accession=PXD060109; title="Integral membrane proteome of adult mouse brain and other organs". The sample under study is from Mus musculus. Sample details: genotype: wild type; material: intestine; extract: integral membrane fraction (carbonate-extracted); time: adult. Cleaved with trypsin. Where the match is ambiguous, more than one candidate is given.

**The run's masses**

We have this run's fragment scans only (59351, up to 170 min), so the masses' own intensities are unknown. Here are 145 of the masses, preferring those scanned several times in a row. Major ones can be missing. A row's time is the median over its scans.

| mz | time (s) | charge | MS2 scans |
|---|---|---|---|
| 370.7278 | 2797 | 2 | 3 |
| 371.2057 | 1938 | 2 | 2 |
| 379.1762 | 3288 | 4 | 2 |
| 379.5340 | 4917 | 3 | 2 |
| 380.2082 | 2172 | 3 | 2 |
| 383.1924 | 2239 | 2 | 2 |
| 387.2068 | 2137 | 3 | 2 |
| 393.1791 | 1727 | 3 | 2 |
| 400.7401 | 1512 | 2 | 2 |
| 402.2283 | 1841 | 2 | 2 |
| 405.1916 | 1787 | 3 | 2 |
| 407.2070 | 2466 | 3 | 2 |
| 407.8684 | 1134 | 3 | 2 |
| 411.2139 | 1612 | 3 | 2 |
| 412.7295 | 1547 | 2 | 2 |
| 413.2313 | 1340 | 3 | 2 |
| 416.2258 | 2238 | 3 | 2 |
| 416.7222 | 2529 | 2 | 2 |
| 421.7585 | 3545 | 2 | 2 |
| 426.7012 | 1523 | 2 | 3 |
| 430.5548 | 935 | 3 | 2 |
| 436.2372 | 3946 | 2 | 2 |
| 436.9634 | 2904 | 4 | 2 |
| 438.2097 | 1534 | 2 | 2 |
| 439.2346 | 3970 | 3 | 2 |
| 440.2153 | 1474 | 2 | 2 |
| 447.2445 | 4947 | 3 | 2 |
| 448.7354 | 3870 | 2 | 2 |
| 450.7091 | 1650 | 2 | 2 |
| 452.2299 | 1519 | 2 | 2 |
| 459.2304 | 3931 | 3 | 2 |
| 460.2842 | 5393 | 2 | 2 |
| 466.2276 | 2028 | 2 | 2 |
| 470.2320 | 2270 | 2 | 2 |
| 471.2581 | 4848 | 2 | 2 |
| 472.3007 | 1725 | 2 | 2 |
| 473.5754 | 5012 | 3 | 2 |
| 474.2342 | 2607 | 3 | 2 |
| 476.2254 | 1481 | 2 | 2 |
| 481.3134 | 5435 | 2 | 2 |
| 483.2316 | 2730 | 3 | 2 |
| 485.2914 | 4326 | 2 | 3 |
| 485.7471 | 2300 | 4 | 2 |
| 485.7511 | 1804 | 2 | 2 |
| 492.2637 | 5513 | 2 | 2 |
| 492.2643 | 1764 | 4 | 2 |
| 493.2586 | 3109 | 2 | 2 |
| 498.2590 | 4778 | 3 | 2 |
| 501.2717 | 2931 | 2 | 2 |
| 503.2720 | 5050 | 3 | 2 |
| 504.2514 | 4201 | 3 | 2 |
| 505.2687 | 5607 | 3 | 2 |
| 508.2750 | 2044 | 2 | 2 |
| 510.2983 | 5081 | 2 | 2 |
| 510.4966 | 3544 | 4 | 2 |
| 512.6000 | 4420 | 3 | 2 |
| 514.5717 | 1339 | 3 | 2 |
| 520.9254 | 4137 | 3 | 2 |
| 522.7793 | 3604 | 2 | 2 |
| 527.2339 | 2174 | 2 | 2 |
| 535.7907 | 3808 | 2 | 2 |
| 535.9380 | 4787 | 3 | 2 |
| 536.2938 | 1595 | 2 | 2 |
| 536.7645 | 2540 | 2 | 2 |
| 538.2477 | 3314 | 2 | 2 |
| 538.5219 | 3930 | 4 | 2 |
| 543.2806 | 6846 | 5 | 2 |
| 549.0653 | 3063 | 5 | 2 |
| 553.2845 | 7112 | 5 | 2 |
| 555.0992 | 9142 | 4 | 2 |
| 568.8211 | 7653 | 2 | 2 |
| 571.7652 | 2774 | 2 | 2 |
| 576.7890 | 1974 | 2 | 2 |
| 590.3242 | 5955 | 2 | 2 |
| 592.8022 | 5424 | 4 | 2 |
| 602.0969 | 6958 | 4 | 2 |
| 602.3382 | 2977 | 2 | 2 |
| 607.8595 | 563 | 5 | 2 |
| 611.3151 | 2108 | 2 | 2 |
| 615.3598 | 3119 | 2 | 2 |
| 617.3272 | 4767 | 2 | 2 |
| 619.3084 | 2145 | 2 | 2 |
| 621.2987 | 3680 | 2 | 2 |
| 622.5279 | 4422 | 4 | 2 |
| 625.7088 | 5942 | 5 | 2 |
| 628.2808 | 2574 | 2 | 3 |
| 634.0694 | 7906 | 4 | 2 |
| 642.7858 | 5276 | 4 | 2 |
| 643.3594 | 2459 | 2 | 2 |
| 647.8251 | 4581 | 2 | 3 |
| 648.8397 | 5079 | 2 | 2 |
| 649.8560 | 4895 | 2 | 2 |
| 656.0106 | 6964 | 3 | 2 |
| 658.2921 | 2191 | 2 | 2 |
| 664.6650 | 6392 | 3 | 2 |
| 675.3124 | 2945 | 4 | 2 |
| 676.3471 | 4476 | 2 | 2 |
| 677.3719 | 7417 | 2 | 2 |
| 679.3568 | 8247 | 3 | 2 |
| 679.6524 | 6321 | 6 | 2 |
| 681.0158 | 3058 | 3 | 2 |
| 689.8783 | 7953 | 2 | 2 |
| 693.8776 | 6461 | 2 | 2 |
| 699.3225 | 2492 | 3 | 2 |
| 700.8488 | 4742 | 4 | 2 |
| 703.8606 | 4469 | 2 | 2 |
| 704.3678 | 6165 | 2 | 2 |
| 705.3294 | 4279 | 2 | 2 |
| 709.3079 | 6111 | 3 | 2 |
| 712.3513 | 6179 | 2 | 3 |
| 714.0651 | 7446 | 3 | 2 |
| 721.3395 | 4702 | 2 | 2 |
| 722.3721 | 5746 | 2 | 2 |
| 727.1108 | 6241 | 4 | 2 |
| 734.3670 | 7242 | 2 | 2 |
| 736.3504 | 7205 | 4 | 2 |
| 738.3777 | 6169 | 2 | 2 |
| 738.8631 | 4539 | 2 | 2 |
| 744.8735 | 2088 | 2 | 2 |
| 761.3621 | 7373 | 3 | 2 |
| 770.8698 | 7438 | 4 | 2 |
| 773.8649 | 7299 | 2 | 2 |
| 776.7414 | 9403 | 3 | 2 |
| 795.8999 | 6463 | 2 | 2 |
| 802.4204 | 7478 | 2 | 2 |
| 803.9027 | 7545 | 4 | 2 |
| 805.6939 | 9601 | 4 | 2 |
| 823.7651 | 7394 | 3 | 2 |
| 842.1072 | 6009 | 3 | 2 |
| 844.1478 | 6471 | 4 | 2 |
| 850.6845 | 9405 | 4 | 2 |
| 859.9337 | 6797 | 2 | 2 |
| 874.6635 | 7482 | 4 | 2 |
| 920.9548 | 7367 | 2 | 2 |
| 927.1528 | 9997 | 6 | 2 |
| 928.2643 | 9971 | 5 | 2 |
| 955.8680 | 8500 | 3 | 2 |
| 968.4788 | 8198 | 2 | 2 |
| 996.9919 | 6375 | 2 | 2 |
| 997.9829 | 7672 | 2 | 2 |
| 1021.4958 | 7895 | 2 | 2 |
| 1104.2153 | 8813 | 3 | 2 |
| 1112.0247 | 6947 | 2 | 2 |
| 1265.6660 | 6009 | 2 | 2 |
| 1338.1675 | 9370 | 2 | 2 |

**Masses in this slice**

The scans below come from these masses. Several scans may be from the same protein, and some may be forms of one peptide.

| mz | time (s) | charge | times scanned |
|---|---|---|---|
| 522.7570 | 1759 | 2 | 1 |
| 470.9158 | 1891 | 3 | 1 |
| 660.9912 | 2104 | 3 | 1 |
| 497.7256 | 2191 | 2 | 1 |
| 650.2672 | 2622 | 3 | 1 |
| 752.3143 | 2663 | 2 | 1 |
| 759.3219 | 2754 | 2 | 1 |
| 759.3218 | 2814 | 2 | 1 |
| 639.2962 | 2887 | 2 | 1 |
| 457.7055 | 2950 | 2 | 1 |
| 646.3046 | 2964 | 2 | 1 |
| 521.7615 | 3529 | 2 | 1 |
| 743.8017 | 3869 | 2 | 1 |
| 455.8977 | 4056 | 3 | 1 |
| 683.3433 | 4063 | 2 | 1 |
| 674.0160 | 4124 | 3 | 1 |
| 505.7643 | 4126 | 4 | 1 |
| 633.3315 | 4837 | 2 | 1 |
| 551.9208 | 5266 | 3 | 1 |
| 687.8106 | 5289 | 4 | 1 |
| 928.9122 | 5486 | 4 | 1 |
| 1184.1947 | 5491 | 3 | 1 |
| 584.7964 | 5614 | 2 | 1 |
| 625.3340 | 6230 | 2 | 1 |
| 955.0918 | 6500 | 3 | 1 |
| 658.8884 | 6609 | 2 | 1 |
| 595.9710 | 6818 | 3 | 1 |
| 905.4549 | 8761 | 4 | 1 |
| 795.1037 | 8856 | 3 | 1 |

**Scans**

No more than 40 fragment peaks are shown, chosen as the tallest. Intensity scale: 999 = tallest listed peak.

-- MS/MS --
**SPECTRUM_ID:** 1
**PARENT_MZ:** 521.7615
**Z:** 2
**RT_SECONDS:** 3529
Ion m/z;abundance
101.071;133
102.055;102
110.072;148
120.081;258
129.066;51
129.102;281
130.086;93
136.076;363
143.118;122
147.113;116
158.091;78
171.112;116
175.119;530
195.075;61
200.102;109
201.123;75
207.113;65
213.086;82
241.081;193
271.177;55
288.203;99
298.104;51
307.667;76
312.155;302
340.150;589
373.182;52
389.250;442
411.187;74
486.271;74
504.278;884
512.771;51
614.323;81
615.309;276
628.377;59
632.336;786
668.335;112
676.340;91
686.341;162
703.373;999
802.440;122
Suggested sequence: [-17.0265]-QEVAQDTLR, very strong
Protein: Torsin-1A-interacting protein 2 (Tor1aip2, Q8BYU6)
Ions assigned:
- 703.373: y6
- 504.278: y4
- 632.336: y5
- 340.150: b3
- 175.119: y1
- 389.250: y3
- 312.155: a3
- 615.309: y5-NH3
- 241.081: b2
- 686.341: y6-NH3
- 101.071: immonium Q
- 143.118: int VA-CO
- 802.440: y7
- 171.112: int VA
- 200.102: int AQ
- 102.055: immonium E
- 288.203: y2
- 213.086: a2
- 614.323: y5-H2O
- 158.091: y1-NH3
- 307.667: y5-H2O^2+
- 486.271: y4-H2O
- 411.187: b4
- 271.177: y2-NH3

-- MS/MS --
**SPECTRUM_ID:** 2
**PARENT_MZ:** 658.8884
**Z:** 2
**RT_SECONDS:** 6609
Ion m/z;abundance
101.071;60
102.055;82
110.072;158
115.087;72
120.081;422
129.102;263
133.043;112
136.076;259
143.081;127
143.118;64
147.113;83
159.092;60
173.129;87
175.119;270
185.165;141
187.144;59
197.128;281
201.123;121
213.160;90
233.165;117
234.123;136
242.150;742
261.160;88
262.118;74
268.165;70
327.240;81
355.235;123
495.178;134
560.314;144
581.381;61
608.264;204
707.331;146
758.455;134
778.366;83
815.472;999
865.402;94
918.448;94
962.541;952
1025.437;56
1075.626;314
Suggested sequence: AAVLFGVVNTVAR, very strong
Protein: Protein-cysteine N-palmitoyltransferase HHAT-like protein (Hhatl, Q9D1G3)
Ions assigned:
- 815.472: y8
- 962.541: y9
- 242.150: b3
- 120.081: immonium F
- 1075.626: y10
- 175.119: y1
- 560.314: y5
- 185.165: int VL-CO
- 758.455: y7
- 143.081: b2
- 355.235: b4
- 201.123: int TV
- 233.165: int LF-CO
- 213.160: int VL
- 261.160: int LF
- 173.129: int TV-CO
- 327.240: a4
- 115.087: a2

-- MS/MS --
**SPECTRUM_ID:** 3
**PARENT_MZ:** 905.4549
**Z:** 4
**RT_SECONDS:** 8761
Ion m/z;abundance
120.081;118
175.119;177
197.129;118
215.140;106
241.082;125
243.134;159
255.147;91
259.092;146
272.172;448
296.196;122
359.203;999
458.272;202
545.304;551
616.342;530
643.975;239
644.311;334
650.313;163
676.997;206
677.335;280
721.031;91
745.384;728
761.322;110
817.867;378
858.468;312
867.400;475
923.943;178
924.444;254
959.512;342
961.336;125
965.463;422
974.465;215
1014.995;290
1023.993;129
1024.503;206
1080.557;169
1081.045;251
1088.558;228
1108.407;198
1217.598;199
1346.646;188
Suggested sequence: YC[+57.0215]DHENAAFKDVALVLTVLLEEETLEASVSPR, very strong
Protein: Torsin-1A-interacting protein 2 (Tor1aip2, Q8BYU6)
Ions assigned:
- 359.203: y3
- 745.384: y7
- 545.304: y5
- 616.342: y6
- 867.400: b15^2+
- 272.172: y2
- 965.463: b17-H2O^2+
- 817.867: b14^2+
- 959.512: y9
- 858.468: y8
- 1014.995: b18-H2O^2+
- 924.444: b16^2+ iso1
- 1088.558: y10
- 974.465: b17^2+
- 1024.503: b18^2+ iso1
- 458.272: y4
- 1217.598: y11
- 1108.407: b9
- 1346.646: y12
- 923.943: b16^2+
- 175.119: y1
- 243.134: int LE
- 259.092: int EE
- 1023.993: b18^2+
- 241.082: int EE-H2O
- 120.081: immonium F
- 197.129: int LT-H2O
- 761.322: b13^2+
- 215.140: int LT
- 255.147: y2-NH3

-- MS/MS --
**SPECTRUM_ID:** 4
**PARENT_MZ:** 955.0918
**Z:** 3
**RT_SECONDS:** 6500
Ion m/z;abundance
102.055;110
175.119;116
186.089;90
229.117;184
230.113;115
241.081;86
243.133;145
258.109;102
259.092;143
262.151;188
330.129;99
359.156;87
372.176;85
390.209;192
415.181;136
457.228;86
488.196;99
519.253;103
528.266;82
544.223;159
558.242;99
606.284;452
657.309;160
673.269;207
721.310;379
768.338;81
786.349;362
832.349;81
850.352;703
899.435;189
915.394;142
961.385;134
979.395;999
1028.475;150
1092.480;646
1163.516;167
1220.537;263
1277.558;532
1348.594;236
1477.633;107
Suggested sequence: IDLDAEELETQEEAGGALEEDSEQSR, very strong
Protein: Solute carrier family 5 member 4B (Slc5a4b, Q91ZP4)
Ions assigned:
- 979.395: y8
- 850.352: y7
- 1092.480: y9
- 1277.558: y12
- 606.284: y5
- 721.310: y6
- 786.349: b7
- 1220.537: y11
- 1348.594: y13
- 390.209: y3
- 899.435: b8
- 262.151: y2
- 229.117: b2
- 1163.516: y10
- 657.309: b6
- 1028.475: b9
- 243.133: int EL
- 259.092: int EE
- 415.181: int DLDA
- 961.385: y8-H2O
- 175.119: y1
- 230.113: int TQ
- 102.055: immonium E
- 1477.633: y14
- 519.253: y4
- 258.109: int QE
- 488.196: int ETQE
- 330.129: int AEE
- 186.089: int AGG
- 359.156: int ETQ
- 241.081: int EE-H2O
- 457.228: b4
- 372.176: int EEL
- 528.266: b5
- 768.338: b7-H2O
- 832.349: y7-H2O

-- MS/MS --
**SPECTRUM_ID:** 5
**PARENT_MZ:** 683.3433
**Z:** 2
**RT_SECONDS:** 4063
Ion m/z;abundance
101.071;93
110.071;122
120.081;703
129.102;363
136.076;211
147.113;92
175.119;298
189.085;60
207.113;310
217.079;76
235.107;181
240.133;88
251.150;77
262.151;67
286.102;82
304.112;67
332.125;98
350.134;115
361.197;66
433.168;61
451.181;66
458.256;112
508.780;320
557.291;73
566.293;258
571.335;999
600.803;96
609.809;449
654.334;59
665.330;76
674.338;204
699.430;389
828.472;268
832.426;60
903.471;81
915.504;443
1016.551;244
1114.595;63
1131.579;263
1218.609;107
Suggested sequence: FSDTSEKPLWR, very strong
Protein: Solute carrier family 5 member 4B (Slc5a4b, Q91ZP4)
Ions assigned:
- 571.335: y4
- 120.081: immonium F
- 609.809: y10^2+
- 915.504: y7
- 699.430: y5
- 508.780: y8^2+
- 207.113: a2
- 175.119: y1
- 828.472: y6
- 1131.579: y9
- 566.293: y9^2+
- 1016.551: y8
- 674.338: p-H2O^2+
- 235.107: b2
- 350.134: b3
- 458.256: y7^2+
- 1218.609: y10
- 332.125: b3-H2O
- 600.803: y10-H2O^2+
- 286.102: int SDT-H2O
- 557.291: y9-H2O^2+
- 304.112: int SDT
- 451.181: b4
- 361.197: y2
- 433.168: b4-H2O
- 189.085: int TS

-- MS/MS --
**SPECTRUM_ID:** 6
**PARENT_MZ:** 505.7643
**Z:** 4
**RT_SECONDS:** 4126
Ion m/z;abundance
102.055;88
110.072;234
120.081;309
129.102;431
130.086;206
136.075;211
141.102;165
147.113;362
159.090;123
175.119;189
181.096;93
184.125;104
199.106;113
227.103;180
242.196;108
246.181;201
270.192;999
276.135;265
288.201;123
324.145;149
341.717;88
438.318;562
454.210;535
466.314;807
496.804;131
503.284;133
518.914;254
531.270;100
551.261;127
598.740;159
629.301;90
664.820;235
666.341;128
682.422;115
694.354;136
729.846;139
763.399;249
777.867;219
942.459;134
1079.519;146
Suggested sequence: RLPVPEAGSHEEETELVK, strong
Protein: Torsin-1A-interacting protein 2 (Tor1aip2, Q8BYU6)
Ions assigned:
- 270.192: b2
- 466.314: b4
- 438.318: a4
- 129.102: y1-H2O
- 147.113: y1
- 518.914: y14^3+
- 664.820: y12^2+
- 110.072: immonium H
- 777.867: y14^2+
- 130.086: y1-NH3
- 246.181: y2
- 175.119: b3-H2O^2+
- 227.103: int PE
- 199.106: int PE-CO
- 242.196: a2
- 184.125: b3^2+
- 629.301: y11^2+
- 102.055: immonium E

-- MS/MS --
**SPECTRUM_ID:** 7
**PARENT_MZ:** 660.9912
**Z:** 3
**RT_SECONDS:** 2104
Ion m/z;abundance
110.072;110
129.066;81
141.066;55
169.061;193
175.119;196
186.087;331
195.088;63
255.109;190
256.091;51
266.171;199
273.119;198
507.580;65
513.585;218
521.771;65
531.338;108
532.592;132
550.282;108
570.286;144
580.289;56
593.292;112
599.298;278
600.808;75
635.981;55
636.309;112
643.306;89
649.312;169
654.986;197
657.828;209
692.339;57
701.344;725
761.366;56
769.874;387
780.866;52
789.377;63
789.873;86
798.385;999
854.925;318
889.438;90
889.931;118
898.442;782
Suggested sequence: GQSLGHSNTGPGNQDSLRR, very strong
Protein: Torsin-1A-interacting protein 2 (Tor1aip2, Q8BYU6)
Ions assigned:
- 798.385: y15^2+
- 898.442: y17^2+
- 701.344: y13^2+
- 769.874: y14^2+
- 186.087: b2
- 854.925: y16^2+
- 599.298: y17^3+
- 657.828: y12^2+
- 266.171: y4^2+
- 273.119: b3
- 654.986: p-H2O^3+
- 175.119: y1
- 169.061: b2-NH3
- 255.109: b3-H2O
- 570.286: y16^3+
- 889.931: y17-NH3^2+
- 110.072: immonium H
- 531.338: y4
- 550.282: y10^2+
- 889.438: y17-H2O^2+
- 789.873: y15-NH3^2+
- 600.808: y11^2+
- 521.771: y9^2+
- 195.088: int GH
- 789.377: y15-H2O^2+
- 692.339: y13-H2O^2+
- 761.366: y14-NH3^2+
- 580.289: b6
- 256.091: b3-NH3

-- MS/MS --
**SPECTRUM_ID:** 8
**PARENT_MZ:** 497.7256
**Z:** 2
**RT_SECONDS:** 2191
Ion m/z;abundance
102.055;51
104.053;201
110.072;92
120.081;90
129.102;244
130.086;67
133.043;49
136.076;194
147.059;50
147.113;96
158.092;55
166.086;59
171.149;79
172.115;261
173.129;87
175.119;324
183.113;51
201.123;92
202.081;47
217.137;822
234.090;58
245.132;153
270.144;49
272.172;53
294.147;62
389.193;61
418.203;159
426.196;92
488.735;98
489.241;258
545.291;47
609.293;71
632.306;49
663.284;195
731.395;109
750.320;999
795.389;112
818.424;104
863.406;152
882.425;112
Suggested sequence: MISC[+57.0215]AEQR, moderate
Protein: Coiled-coil domain-containing protein 9B (Ccdc9b, A3KGF9), if the peptide is right
Ions assigned:
- 750.320: y6
- 217.137: a2
- 175.119: y1
- 104.053: immonium M
- 663.284: y5
- 245.132: b2
- 863.406: y7
- 201.123: int IS
- 173.129: int IS-CO
- 158.092: y1-NH3
- 183.113: int IS-H2O
- 102.055: immonium E
- 133.043: immonium C(cam)

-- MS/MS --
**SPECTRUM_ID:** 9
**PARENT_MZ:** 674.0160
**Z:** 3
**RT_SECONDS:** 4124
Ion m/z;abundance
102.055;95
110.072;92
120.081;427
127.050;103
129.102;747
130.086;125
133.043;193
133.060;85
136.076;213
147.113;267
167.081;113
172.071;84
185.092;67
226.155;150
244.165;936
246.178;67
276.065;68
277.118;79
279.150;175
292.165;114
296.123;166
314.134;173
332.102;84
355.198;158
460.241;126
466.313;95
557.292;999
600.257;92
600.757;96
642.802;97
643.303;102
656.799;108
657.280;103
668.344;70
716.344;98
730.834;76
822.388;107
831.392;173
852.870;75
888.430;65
Same neutral mass as scan 6, in a different charge state and at about the same time. The peaks in common include that scan's b4, y1 and y2.
Suggested sequence: RLPVPEAGSHEEETELVK, strong
Protein: Torsin-1A-interacting protein 2 (Tor1aip2, Q8BYU6)
Ions assigned:
- 129.102: y1-H2O
- 147.113: y1
- 831.392: b15^2+
- 130.086: y1-NH3
- 822.388: b15-H2O^2+
- 643.303: b12-NH3^2+
- 716.344: b13^2+
- 102.055: immonium E
- 466.313: b4
- 110.072: immonium H
- 668.344: p-NH3^3+
- 246.178: y2

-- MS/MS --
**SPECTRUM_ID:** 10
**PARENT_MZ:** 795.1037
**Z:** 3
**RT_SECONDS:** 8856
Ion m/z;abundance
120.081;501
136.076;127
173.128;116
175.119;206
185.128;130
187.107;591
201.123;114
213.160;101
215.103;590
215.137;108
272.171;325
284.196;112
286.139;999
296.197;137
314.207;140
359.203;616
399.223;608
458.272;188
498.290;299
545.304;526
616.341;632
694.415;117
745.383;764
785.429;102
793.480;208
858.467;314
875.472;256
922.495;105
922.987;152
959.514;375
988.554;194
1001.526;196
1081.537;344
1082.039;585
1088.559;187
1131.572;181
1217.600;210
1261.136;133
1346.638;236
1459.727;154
Relative to scan 3, the neutral mass is about 1235.50 Da lighter. Shared peaks include that scan's y5, y6, y7, y8, y9, y10, y11 and y12.
Suggested sequence: DVALVLTVLLEEETLEASVSPR, very strong
Protein: Torsin-1A-interacting protein 2 (Tor1aip2, Q8BYU6)
Ions assigned:
- 286.139: b3
- 745.383: y7
- 616.341: y6
- 359.203: y3
- 399.223: b4
- 187.107: a2
- 215.103: b2
- 545.304: y5
- 959.514: y9
- 272.171: y2
- 858.467: y8
- 498.290: b5
- 1346.638: y12
- 1217.600: y11
- 793.480: b8-H2O
- 175.119: y1
- 458.272: y4
- 1088.559: y10
- 1459.727: y13
- 314.207: int VLT
- 296.197: int VLT-H2O
- 185.128: int AL
- 694.415: b7-H2O
- 173.128: int TV-CO
- 201.123: int TV
- 284.196: int VAL
- 215.137: int LT
- 213.160: int LV

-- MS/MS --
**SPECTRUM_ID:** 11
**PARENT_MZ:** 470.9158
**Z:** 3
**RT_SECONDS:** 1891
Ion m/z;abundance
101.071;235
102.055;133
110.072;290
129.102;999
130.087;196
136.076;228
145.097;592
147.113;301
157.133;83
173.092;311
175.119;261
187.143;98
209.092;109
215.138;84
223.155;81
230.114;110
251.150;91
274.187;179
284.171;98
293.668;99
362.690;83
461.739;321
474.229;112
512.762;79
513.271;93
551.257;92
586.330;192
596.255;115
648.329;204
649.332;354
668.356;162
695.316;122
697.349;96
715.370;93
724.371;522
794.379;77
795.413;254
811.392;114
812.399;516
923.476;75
Suggested sequence: TAITTQAPNTQHK, very strong
Protein: Alpha-defensin 29 (Defa29, P17533)
Ions assigned:
- 129.102: y1-H2O
- 145.097: a2
- 724.371: y6
- 173.092: b2
- 147.113: y1
- 110.072: immonium H
- 795.413: y7
- 101.071: immonium Q
- 130.087: y1-NH3
- 284.171: y2
- 513.271: y4
- 362.690: y6^2+
- 512.762: y9^2+
- 923.476: y8

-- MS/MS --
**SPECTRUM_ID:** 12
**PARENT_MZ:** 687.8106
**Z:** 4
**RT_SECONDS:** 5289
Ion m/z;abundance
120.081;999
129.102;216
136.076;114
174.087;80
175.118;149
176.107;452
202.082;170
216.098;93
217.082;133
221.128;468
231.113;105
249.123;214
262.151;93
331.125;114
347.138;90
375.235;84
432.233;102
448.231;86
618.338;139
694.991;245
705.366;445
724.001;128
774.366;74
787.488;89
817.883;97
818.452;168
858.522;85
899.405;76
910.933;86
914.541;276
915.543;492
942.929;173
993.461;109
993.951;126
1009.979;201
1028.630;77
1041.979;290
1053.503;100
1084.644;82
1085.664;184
Suggested sequence: FTNSESPTSYSHM[+15.9949]DSDKLSGLWSR, very strong
Protein: Torsin-1A-interacting protein 2 (Tor1aip2, Q8BYU6)
Ions assigned:
- 120.081: immonium F
- 221.128: a2
- 705.366: y6
- 1041.979: y18^2+
- 694.991: y18^3+
- 249.123: b2
- 1009.979: y18-CH4SO^2+
- 942.929: y16^2+
- 202.082: int NS
- 818.452: y7
- 175.118: y1
- 618.338: y5
- 217.082: int SE
- 724.001: y19^3+
- 331.125: int NSE
- 136.076: immonium Y
- 993.461: y17^2+
- 231.113: b2-H2O
- 817.883: y14^2+
- 262.151: y2
- 216.098: int TN
- 910.933: y16-CH4SO^2+
- 448.231: y3
- 174.087: int NS-CO
- 899.405: y15^2+
- 774.366: y13^2+
Probably co-isolated: AAM[+15.9949]GLGAQGLILSR (2+, m/z 687.38): b4 347.138, y3 375.235, y9 914.541, y11 1084.644

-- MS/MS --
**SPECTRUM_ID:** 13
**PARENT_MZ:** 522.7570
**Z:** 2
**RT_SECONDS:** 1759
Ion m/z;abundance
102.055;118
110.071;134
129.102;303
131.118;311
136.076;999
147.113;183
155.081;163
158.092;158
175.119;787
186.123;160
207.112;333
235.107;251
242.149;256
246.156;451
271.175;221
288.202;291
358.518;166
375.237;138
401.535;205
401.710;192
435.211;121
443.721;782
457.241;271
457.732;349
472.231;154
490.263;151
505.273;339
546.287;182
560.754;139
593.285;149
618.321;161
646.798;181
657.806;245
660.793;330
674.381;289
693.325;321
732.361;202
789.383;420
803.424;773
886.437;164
Suggested sequence: TGPGNQDSLR, very strong
Protein: Torsin-1A-interacting protein 2 (Tor1aip2, Q8BYU6)
Ions assigned:
- 175.119: y1
- 443.721: y8^2+
- 789.383: y7
- 288.202: y2
- 271.175: y2-NH3
- 732.361: y6
- 886.437: y8
- 618.321: y5
- 158.092: y1-NH3
- 472.231: y9^2+
- 490.263: y4
- 375.237: y3
- 435.211: y8-NH3^2+

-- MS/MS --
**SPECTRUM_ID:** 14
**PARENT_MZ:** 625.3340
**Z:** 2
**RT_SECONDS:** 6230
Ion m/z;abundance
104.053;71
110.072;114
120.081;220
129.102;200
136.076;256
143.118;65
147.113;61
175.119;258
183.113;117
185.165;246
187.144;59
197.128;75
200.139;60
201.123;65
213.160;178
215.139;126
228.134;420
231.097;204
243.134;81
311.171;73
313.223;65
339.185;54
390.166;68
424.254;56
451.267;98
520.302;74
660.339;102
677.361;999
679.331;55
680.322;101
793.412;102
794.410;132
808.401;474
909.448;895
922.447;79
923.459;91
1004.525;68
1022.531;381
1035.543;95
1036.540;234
Suggested sequence: AGVLTMPEYLR, very strong
Protein: Solute carrier family 5 member 4B (Slc5a4b, Q91ZP4)
Ions assigned:
- 677.361: y5
- 909.448: y7
- 808.401: y6
- 228.134: b3
- 1022.531: y8
- 175.119: y1
- 136.076: immonium Y
- 185.165: int VL-CO
- 213.160: int VL
- 215.139: int LT
- 660.339: y5-NH3
- 451.267: y3
- 197.128: int LT-H2O
- 104.053: immonium M
- 1004.525: y8-H2O
- 390.166: int PEY
- 200.139: a3
- 187.144: int LT-CO
- 424.254: b5-H2O
- 339.185: y5^2+

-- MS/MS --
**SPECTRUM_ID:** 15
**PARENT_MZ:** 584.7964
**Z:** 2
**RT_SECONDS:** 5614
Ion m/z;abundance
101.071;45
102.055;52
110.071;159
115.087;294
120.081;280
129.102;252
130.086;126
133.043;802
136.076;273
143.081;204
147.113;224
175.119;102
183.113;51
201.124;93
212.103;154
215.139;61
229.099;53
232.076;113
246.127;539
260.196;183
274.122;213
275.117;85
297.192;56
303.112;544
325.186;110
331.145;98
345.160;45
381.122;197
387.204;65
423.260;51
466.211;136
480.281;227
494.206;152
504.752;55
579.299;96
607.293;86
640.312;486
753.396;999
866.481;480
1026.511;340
Suggested sequence: AAC[+57.0215]ILC[+57.0215]GYLK, very strong
Protein: Solute carrier family 5 member 4B (Slc5a4b, Q91ZP4) (or a close relative)
Ions assigned:
- 753.396: y6
- 133.043: immonium C(cam)
- 303.112: b3
- 246.127: int C[+57.0215]I-CO
- 640.312: y5
- 866.481: y7
- 1026.511: y8
- 115.087: a2
- 136.076: immonium Y
- 129.102: y1-H2O
- 480.281: y4
- 147.113: y1
- 274.122: int C[+57.0215]I
- 143.081: b2
- 381.122: int C[+57.0215]GY
- 260.196: y2
- 494.206: int LC[+57.0215]GY
- 130.086: y1-NH3
- 232.076: int AC[+57.0215]
- 331.145: int LC[+57.0215]G
- 275.117: a3
- 387.204: int C[+57.0215]IL
- 423.260: y3
- 345.160: int AC[+57.0215]I

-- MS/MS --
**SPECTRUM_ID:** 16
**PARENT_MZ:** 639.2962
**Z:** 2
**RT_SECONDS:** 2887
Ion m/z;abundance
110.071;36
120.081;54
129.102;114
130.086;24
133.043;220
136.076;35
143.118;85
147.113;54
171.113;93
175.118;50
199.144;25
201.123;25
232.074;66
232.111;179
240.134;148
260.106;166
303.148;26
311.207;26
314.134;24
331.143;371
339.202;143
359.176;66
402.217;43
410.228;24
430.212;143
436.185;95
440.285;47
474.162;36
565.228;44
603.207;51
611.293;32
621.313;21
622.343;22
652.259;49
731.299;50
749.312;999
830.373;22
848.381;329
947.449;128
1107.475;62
Suggested sequence: VAC[+57.0215]VVPSEC[+57.0215]EK, very strong
Protein: Solute carrier family 5 member 4B (Slc5a4b, Q91ZP4)
Ions assigned:
- 749.312: y6
- 331.143: b3
- 848.381: y7
- 133.043: immonium C(cam)
- 232.111: int C[+57.0215]V-CO
- 260.106: int C[+57.0215]V
- 430.212: b4
- 947.449: y8
- 129.102: y1-H2O
- 436.185: y3
- 171.113: b2
- 143.118: a2
- 359.176: int C[+57.0215]VV
- 232.074: int AC[+57.0215]
- 1107.475: y9
- 147.113: y1
- 603.207: int PSEC[+57.0215]E
- 731.299: y6-H2O
- 652.259: y5
- 565.228: y4
- 402.217: a4
- 474.162: int PSEC[+57.0215]
- 303.148: a3
- 199.144: int VV
- 130.086: y1-NH3
- 314.134: int PSE
- 830.373: y7-H2O

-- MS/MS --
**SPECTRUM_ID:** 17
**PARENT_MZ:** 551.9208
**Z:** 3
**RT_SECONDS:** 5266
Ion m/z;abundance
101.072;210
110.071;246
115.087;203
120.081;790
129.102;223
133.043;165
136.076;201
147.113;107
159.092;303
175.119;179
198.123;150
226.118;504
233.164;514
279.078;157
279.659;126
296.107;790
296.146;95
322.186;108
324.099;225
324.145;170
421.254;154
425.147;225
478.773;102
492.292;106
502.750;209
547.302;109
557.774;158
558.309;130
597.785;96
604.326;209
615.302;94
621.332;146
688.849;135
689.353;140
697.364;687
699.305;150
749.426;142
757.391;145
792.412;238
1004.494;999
Suggested sequence: C[+57.0215]YTPQPDSFHVFR, very strong
Protein: Solute carrier family 5 member 4B (Slc5a4b, Q91ZP4)
Ions assigned:
- 1004.494: y8
- 120.081: immonium F
- 296.107: a2
- 226.118: int PQ
- 110.071: immonium H
- 792.412: y6
- 425.147: b3
- 324.099: b2
- 101.072: immonium Q
- 502.750: y8^2+
- 136.076: immonium Y
- 175.119: y1
- 133.043: a1
- 557.774: y9-H2O^2+
- 421.254: y3
- 198.123: int PQ-CO
- 558.309: y4
- 279.659: y4^2+
- 322.186: y2
- 615.302: y10^2+

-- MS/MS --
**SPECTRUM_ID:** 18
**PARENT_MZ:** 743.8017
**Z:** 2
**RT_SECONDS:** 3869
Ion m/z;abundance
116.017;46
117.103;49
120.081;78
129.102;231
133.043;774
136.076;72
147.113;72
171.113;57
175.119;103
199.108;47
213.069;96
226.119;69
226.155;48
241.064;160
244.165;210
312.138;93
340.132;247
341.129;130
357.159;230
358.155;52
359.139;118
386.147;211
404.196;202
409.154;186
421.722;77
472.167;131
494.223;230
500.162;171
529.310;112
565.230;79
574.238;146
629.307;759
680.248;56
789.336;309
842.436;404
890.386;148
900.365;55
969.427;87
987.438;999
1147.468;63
Suggested sequence: C[+39.9949]PVC[+57.0215]PTC[+57.0215]PQC[+57.0215]PK, moderate
Protein: Alpha-defensin 29 (Defa29, P17533), if the peptide is right
Ions assigned:
- 987.438: y8
- 133.043: immonium C(cam)
- 629.307: y5
- 789.336: y6
- 340.132: b3
- 129.102: y1-H2O
- 494.223: y8^2+
- 357.159: int PVC[+57.0215]
- 386.147: int C[+57.0215]PQ
- 244.165: y2
- 404.196: y3
- 500.162: b4
- 241.064: b2
- 890.386: y7
- 574.238: y9^2+
- 472.167: a4
- 341.129: int C[+57.0215]PT-H2O
- 359.139: int C[+57.0215]PT
- 213.069: a2
- 312.138: a3
- 969.427: y8-H2O
- 565.230: y9-H2O^2+
- 147.113: y1
- 226.119: int PQ
- 1147.468: y9
- 171.113: int PT-CO
- 680.248: b6-H2O
- 226.155: y2-H2O
- 199.108: int PT
- 116.017: a1

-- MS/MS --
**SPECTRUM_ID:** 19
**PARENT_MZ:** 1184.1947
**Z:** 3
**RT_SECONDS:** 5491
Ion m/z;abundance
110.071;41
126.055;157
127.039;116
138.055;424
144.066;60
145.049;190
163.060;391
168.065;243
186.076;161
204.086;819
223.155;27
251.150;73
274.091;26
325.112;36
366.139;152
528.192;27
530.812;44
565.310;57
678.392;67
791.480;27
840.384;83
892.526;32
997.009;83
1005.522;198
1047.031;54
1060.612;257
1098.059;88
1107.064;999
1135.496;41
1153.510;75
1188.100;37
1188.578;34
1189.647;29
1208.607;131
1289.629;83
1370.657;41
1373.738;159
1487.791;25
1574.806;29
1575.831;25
Suggested sequence: HLN[+1540.5285]ASNPSEPATIIFTAAR, strong
Protein: Torsin-1A-interacting protein 2 (Tor1aip2, Q8BYU6)
Ions assigned:
- 1107.064: Y1^2+
- 204.086: oxonium HexNAc
- 138.055: oxonium HexNAc fragment
- 1060.612: y10
- 168.065: oxonium HexNAc-2H2O
- 1005.522: Y0^2+
- 186.076: oxonium HexNAc-H2O
- 1373.738: y13
- 366.139: oxonium HexHexNAc
- 1208.607: Y2^2+
- 1289.629: Y3^2+
- 251.150: b2
- 678.392: y6
- 144.066: oxonium HexNAc fragment
- 565.310: y5
- 530.812: y10^2+
- 110.071: immonium H
- 1370.657: Y4^2+
- 892.526: y8
- 1189.647: y11
- 1574.806: y15
- 223.155: a2
- 528.192: oxonium Hex2HexNAc
- 791.480: y7
- 1487.791: y14

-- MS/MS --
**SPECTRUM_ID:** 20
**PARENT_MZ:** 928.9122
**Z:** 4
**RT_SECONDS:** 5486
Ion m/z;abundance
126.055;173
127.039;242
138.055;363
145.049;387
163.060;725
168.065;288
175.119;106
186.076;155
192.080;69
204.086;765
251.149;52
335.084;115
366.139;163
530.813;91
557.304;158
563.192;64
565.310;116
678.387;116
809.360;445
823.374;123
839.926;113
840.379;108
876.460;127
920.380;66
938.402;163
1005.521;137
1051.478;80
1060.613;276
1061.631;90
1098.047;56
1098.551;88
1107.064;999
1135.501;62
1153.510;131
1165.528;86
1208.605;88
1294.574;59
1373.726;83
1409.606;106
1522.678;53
Suggested sequence: HLN[+1702.5813]ASNPSEPATIIFTAAR, strong
Protein: Torsin-1A-interacting protein 2 (Tor1aip2, Q8BYU6)
Ions assigned:
- 1107.064: Y1^2+
- 204.086: oxonium HexNAc
- 138.055: oxonium HexNAc fragment
- 168.065: oxonium HexNAc-2H2O
- 1060.613: y10
- 366.139: oxonium HexHexNAc
- 186.076: oxonium HexNAc-H2O
- 1005.521: Y0^2+
- 678.387: y6
- 565.310: y5
- 175.119: y1
- 530.813: y10^2+
- 1208.605: Y2^2+
- 1373.726: y13
- 251.149: b2

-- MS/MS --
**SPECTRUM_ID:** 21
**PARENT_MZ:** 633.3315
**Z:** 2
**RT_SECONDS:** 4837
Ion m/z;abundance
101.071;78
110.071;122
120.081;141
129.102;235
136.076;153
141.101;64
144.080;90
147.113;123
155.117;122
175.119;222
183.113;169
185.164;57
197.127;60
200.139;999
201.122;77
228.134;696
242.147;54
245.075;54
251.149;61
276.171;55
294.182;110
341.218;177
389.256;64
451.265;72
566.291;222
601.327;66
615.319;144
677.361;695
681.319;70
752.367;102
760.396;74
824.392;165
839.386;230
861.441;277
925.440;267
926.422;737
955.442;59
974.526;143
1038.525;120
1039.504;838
Against scan 14, the neutral mass is about 16.00 Da heavier. Recurring here: that scan's b3, y1, y3 and y5. Moved by the same mass: that scan's y6 to 824.392, y7 to 925.440, y8 to 1038.525.
Suggested sequence: AGVLTM[+15.9949]PEYLR, very strong
Protein: Solute carrier family 5 member 4B (Slc5a4b, Q91ZP4)
Ions assigned:
- 200.139: a3
- 228.134: b3
- 677.361: y5
- 861.441: y7-CH4SO
- 925.440: y7
- 175.119: y1
- 341.218: b4
- 824.392: y6
- 136.076: immonium Y
- 974.526: y8-CH4SO
- 1038.525: y8
- 101.071: a2
- 760.396: y6-CH4SO
- 451.265: y3
- 601.327: p-CH4SO^2+

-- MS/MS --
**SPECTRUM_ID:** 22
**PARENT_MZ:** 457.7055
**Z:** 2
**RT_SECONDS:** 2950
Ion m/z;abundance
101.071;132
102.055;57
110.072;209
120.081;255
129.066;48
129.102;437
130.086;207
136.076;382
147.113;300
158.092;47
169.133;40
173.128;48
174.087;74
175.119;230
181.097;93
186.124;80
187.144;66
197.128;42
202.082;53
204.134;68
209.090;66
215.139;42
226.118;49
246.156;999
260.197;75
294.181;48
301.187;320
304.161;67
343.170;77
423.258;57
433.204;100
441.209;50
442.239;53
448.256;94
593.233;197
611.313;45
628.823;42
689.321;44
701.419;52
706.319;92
Suggested sequence: [-17.0265]-QPLC[+57.0215]EER, very strong
Protein: Alpha-defensin 29 (Defa29, P17533)
Ions assigned:
- 175.119: y1
- 593.233: y4
- 101.071: immonium Q
- 433.204: y3
- 181.097: a2
- 706.319: y5
- 304.161: y2
- 209.090: b2
- 102.055: immonium E
- 294.181: a3
- 158.092: y1-NH3

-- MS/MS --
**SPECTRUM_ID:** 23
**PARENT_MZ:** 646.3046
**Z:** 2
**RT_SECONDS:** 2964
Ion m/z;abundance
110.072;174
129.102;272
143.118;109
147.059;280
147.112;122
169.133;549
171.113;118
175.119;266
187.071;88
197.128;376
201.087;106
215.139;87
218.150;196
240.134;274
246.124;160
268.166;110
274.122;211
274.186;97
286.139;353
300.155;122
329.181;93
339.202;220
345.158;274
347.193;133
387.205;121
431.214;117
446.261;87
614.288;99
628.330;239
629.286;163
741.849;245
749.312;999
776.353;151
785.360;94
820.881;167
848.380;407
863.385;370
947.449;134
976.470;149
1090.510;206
Against scan 16, this peptide measures about 14.02 Da heavier. Shared peaks include that scan's b2, y1, y6, y7 and y8. Moved by the same mass: scan 16's b3 to 345.158.
Suggested sequence: VAC[+71.0371]VVPSEC[+57.0215]EK, strong
Protein: Solute carrier family 5 member 4B (Slc5a4b, Q91ZP4)
Ions assigned:
- 749.312: y6
- 848.380: y7
- 345.158: b3
- 129.102: y1-H2O
- 947.449: y8
- 147.112: y1
- 171.113: b2
- 143.118: a2

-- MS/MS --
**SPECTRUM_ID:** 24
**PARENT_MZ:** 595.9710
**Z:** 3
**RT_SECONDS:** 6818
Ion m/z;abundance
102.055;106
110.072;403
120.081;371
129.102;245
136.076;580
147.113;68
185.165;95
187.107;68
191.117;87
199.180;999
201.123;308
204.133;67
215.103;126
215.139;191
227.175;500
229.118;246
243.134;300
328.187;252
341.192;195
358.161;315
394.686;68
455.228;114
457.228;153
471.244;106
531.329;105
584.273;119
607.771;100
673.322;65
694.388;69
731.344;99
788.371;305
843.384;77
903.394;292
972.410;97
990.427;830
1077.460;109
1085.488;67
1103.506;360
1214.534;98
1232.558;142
Suggested sequence: LLVDLELSDGFENGHK, very strong
Protein: Torsin-1A-interacting protein 2 (Tor1aip2, Q8BYU6)
Ions assigned:
- 199.180: a2
- 990.427: y9
- 227.175: b2
- 110.072: immonium H
- 120.081: immonium F
- 1103.506: y10
- 358.161: int DLE
- 201.123: int LS
- 788.371: y7
- 243.134: int LE
- 903.394: y8
- 328.187: int LVD
- 229.118: int DL
- 129.102: y1-H2O
- 341.192: y3
- 215.139: int LE-CO
- 457.228: int VDLE
- 1232.558: y11
- 215.103: int VD
- 584.273: y5
- 471.244: int DLEL
- 102.055: immonium E
- 607.771: y11-H2O^2+
- 731.344: y6
- 1214.534: y11-H2O
- 972.410: y9-H2O
- 394.686: y7^2+
- 187.107: int VD-CO
- 147.113: y1
- 1085.488: y10-H2O
- 673.322: y12^2+

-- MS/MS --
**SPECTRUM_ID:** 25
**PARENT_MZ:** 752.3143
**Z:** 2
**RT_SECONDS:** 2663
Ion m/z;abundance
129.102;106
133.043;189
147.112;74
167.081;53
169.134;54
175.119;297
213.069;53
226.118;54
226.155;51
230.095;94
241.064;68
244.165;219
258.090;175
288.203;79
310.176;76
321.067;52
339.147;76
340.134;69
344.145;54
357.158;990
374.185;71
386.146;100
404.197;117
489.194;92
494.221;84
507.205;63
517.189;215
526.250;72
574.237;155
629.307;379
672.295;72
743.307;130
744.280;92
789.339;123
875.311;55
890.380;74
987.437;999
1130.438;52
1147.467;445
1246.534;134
Suggested sequence: C[+57.0215]PVC[+57.0215]PTC[+57.0215]PQC[+57.0215]PK, very strong
Protein: Alpha-defensin 29 (Defa29, P17533)
Ions assigned:
- 987.437: y8
- 357.158: b3
- 1147.467: y9
- 629.307: y5
- 244.165: y2
- 517.189: b4
- 133.043: a1
- 258.090: b2
- 574.237: y9^2+
- 1246.534: y10
- 743.307: p-H2O^2+
- 789.339: y6
- 404.197: y3
- 129.102: y1-H2O
- 386.146: int C[+57.0215]PQ
- 230.095: a2
- 489.194: a4
- 744.280: int PTC[+57.0215]PQC[+57.0215]
- 494.221: y8^2+
- 339.147: b3-H2O
- 147.112: y1
- 890.380: y7
- 672.295: y11^2+
- 875.311: b7
- 226.118: int PQ
- 1130.438: y9-NH3
- 226.155: y2-H2O

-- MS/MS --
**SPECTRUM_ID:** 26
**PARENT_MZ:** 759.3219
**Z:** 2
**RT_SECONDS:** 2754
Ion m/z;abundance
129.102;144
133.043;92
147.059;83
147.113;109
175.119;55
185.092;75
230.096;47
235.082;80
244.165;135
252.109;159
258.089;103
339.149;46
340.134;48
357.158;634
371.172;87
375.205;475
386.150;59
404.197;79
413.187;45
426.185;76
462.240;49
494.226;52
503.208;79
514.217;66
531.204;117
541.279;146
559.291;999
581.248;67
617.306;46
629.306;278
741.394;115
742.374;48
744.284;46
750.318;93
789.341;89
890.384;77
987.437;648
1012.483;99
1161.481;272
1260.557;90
Against scan 25, the neutral mass is about 14.02 Da heavier. Recurring here: that scan's y1, y2, y3, y5, y6, y7, y8 and y8^2+. Moved by the same mass, divided by the ion's charge: scan 25's b4 to 531.204, y9 to 1161.481, y9^2+ to 581.248, y10 to 1260.557.
Suggested sequence: C[+57.0215]PVC[+71.0371]PTC[+57.0215]PQC[+57.0215]PK, strong
Protein: Alpha-defensin 29 (Defa29, P17533)
Ions assigned:
- 987.437: y8
- 357.158: b3
- 629.306: y5
- 1161.481: y9
- 129.102: y1-H2O
- 244.165: y2
- 531.204: b4
- 147.113: y1
- 258.089: b2
- 750.318: p-H2O^2+
- 133.043: a1
- 1260.557: y10
- 789.341: y6
- 371.172: int PVC[+71.0371]
- 404.197: y3
- 503.208: a4
- 890.384: y7
- 581.248: y9^2+
- 386.150: int C[+57.0215]PQ
- 494.226: y8^2+
- 230.096: a2
- 339.149: b3-H2O
- 744.284: int PTC[+57.0215]PQC[+57.0215]

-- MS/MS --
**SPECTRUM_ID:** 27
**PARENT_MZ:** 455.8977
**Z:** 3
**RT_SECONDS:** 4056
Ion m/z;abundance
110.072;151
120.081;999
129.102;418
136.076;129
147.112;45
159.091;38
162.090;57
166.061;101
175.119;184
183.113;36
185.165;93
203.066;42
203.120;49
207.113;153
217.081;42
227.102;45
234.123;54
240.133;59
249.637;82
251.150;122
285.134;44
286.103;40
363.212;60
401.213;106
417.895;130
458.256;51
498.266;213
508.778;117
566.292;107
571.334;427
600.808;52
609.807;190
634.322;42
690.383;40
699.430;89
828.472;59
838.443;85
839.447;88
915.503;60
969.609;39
The same neutral mass as scan 5, at another charge and at about the same time. Recurring here: that scan's y4, y5, y6, y7, y7^2+, y8^2+, y9^2+ and y10^2+.
Suggested sequence: FSDTSEKPLWR, very strong
Protein: Solute carrier family 5 member 4B (Slc5a4b, Q91ZP4)
Ions assigned:
- 120.081: immonium F
- 571.334: y4
- 609.807: y10^2+
- 175.119: y1
- 207.113: a2
- 508.778: y8^2+
- 566.292: y9^2+
- 699.430: y5
- 915.503: y7
- 828.472: y6
- 600.808: y10-H2O^2+
- 458.256: y7^2+
- 217.081: int DT
- 203.066: int SD
- 159.091: immonium W

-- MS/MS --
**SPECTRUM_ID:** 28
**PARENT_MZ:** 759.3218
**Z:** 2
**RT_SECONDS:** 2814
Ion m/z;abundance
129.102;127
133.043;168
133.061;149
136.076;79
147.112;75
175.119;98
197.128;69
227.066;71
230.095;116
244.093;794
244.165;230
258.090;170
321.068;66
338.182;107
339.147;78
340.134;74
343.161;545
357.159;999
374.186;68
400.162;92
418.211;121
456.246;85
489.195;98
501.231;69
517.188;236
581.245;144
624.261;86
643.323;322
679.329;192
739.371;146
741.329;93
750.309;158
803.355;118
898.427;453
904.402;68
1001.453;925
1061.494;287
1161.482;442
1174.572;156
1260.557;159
The same precursor as scan 26. A modification may sit on another residue here, which would move the fragments between the two sites. Shared peaks include that scan's b2, b3, y1, y2, y9, y9^2+ and y10.
Suggested sequence: C[+57.0215]PVC[+57.0215]PTC[+57.0215]PQC[+71.0371]PK, strong
Protein: Alpha-defensin 29 (Defa29, P17533)
Ions assigned:
- 357.159: b3
- 1001.453: y8
- 1161.482: y9
- 643.323: y5
- 517.188: b4
- 244.165: y2
- 258.090: b2
- 133.043: a1
- 1260.557: y10
- 750.309: p-H2O^2+
- 581.245: y9^2+
- 129.102: y1-H2O
- 418.211: y3
- 803.355: y6
- 230.095: a2
- 489.195: a4
- 400.162: int PQC[+71.0371]
- 339.147: b3-H2O
- 147.112: y1
- 197.128: int PV
- 501.231: y8^2+
- 904.402: y7

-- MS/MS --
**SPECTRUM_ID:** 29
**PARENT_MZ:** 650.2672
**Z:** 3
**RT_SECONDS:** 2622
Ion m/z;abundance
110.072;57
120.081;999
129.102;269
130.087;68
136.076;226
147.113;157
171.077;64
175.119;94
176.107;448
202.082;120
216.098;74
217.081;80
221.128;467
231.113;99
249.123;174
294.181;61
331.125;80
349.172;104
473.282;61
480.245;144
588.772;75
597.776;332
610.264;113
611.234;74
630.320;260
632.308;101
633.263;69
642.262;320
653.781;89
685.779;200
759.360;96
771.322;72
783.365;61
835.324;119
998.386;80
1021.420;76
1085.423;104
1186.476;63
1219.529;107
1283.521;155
Suggested sequence: FTNSESPTSYSHM[+15.9949]DSDK, very strong
Protein: Torsin-1A-interacting protein 2 (Tor1aip2, Q8BYU6)
Ions assigned:
- 120.081: immonium F
- 221.128: a2
- 642.262: y11^2+
- 129.102: y1-H2O
- 136.076: immonium Y
- 685.779: y12^2+
- 249.123: b2
- 147.113: y1
- 1283.521: y11
- 202.082: int NS
- 835.324: y7
- 610.264: y11-CH4SO^2+
- 1219.529: y11-CH4SO
- 1085.423: y9
- 349.172: y3
- 231.113: b2-H2O
- 653.781: y12-CH4SO^2+
- 331.125: int NSE
- 217.081: int SE
- 998.386: y8
- 1021.420: y9-CH4SO
- 216.098: int TN
- 611.234: y5
- 771.322: y7-CH4SO
- 633.263: y11-H2O^2+
- 130.087: y1-NH3
- 1186.476: y10
- 110.072: immonium H

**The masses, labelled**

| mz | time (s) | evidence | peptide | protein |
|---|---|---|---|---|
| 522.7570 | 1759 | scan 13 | TGPGNQDSLR | Tor1aip2 |
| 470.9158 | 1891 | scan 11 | TAITTQAPNTQHK | Defa29 |
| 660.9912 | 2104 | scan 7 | GQSLGHSNTGPGNQDSLRR | Tor1aip2 |
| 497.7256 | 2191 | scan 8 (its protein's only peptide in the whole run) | MISC[+57.0215]AEQR (uncertain) | Ccdc9b, if the peptide is right (rests on one peptide) |
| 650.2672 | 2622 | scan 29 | FTNSESPTSYSHM[+15.9949]DSDK | Tor1aip2 |
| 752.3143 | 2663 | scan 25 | C[+57.0215]PVC[+57.0215]PTC[+57.0215]PQC[+57.0215]PK | Defa29 |
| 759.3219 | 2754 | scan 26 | C[+57.0215]PVC[+71.0371]PTC[+57.0215]PQC[+57.0215]PK | Defa29 |
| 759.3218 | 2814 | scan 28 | C[+57.0215]PVC[+57.0215]PTC[+57.0215]PQC[+71.0371]PK | Defa29 |
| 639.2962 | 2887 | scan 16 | VAC[+57.0215]VVPSEC[+57.0215]EK | Slc5a4b |
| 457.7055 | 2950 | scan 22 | [-17.0265]-QPLC[+57.0215]EER | Defa29 |
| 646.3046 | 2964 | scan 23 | VAC[+71.0371]VVPSEC[+57.0215]EK | Slc5a4b |
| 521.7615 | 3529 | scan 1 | [-17.0265]-QEVAQDTLR | Tor1aip2 |
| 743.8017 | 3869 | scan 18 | C[+39.9949]PVC[+57.0215]PTC[+57.0215]PQC[+57.0215]PK (uncertain) | Defa29, if the peptide is right |
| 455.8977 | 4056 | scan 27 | FSDTSEKPLWR | Slc5a4b |
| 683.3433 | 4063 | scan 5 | FSDTSEKPLWR | Slc5a4b |
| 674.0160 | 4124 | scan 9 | RLPVPEAGSHEEETELVK | Tor1aip2 |
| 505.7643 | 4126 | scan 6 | RLPVPEAGSHEEETELVK | Tor1aip2 |
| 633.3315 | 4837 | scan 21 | AGVLTM[+15.9949]PEYLR | Slc5a4b |
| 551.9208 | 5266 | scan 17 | C[+57.0215]YTPQPDSFHVFR | Slc5a4b |
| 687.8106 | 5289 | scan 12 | FTNSESPTSYSHM[+15.9949]DSDKLSGLWSR | Tor1aip2 |
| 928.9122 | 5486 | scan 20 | HLN[+1702.5813]ASNPSEPATIIFTAAR | Tor1aip2 |
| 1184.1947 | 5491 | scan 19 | HLN[+1540.5285]ASNPSEPATIIFTAAR | Tor1aip2 |
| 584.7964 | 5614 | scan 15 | AAC[+57.0215]ILC[+57.0215]GYLK | Slc5a4b (or a close relative) |
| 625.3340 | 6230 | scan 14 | AGVLTMPEYLR | Slc5a4b |
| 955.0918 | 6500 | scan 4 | IDLDAEELETQEEAGGALEEDSEQSR | Slc5a4b |
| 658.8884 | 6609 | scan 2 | AAVLFGVVNTVAR | Hhatl |
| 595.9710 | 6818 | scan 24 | LLVDLELSDGFENGHK | Tor1aip2 |
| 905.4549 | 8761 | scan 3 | YC[+57.0215]DHENAAFKDVALVLTVLLEEETLEASVSPR | Tor1aip2 |
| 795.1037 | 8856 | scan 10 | DVALVLTVLLEEETLEASVSPR | Tor1aip2 |

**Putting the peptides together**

- Scans 1, 3, 6, 7, 9, 10, 12, 13, 19, 20, 24 and 29: 10 peptides of Torsin-1A-interacting protein 2 (Tor1aip2, Q8BYU6). These scans cover residues 193-229, 232-240, 316-334, 377-392, 413-444 and 458-481 of its 502 residues.
- Scans 4, 5, 14, 15, 16, 17, 21, 23 and 27: 6 peptides of Solute carrier family 5 member 4B (Slc5a4b, Q91ZP4). These scans cover residues 123-133, 255-267, 312-321, 343-353, 571-596 and 628-638 of its 660 residues. 1 of the peptides could also come from a close relative.
- Scans 11, 22, 25, 26 and 28: 3 peptides of Alpha-defensin 29 (Defa29, P17533). These scans cover residues 80-98 and 102-114 of its 116 residues. Scan 18 may belong here too.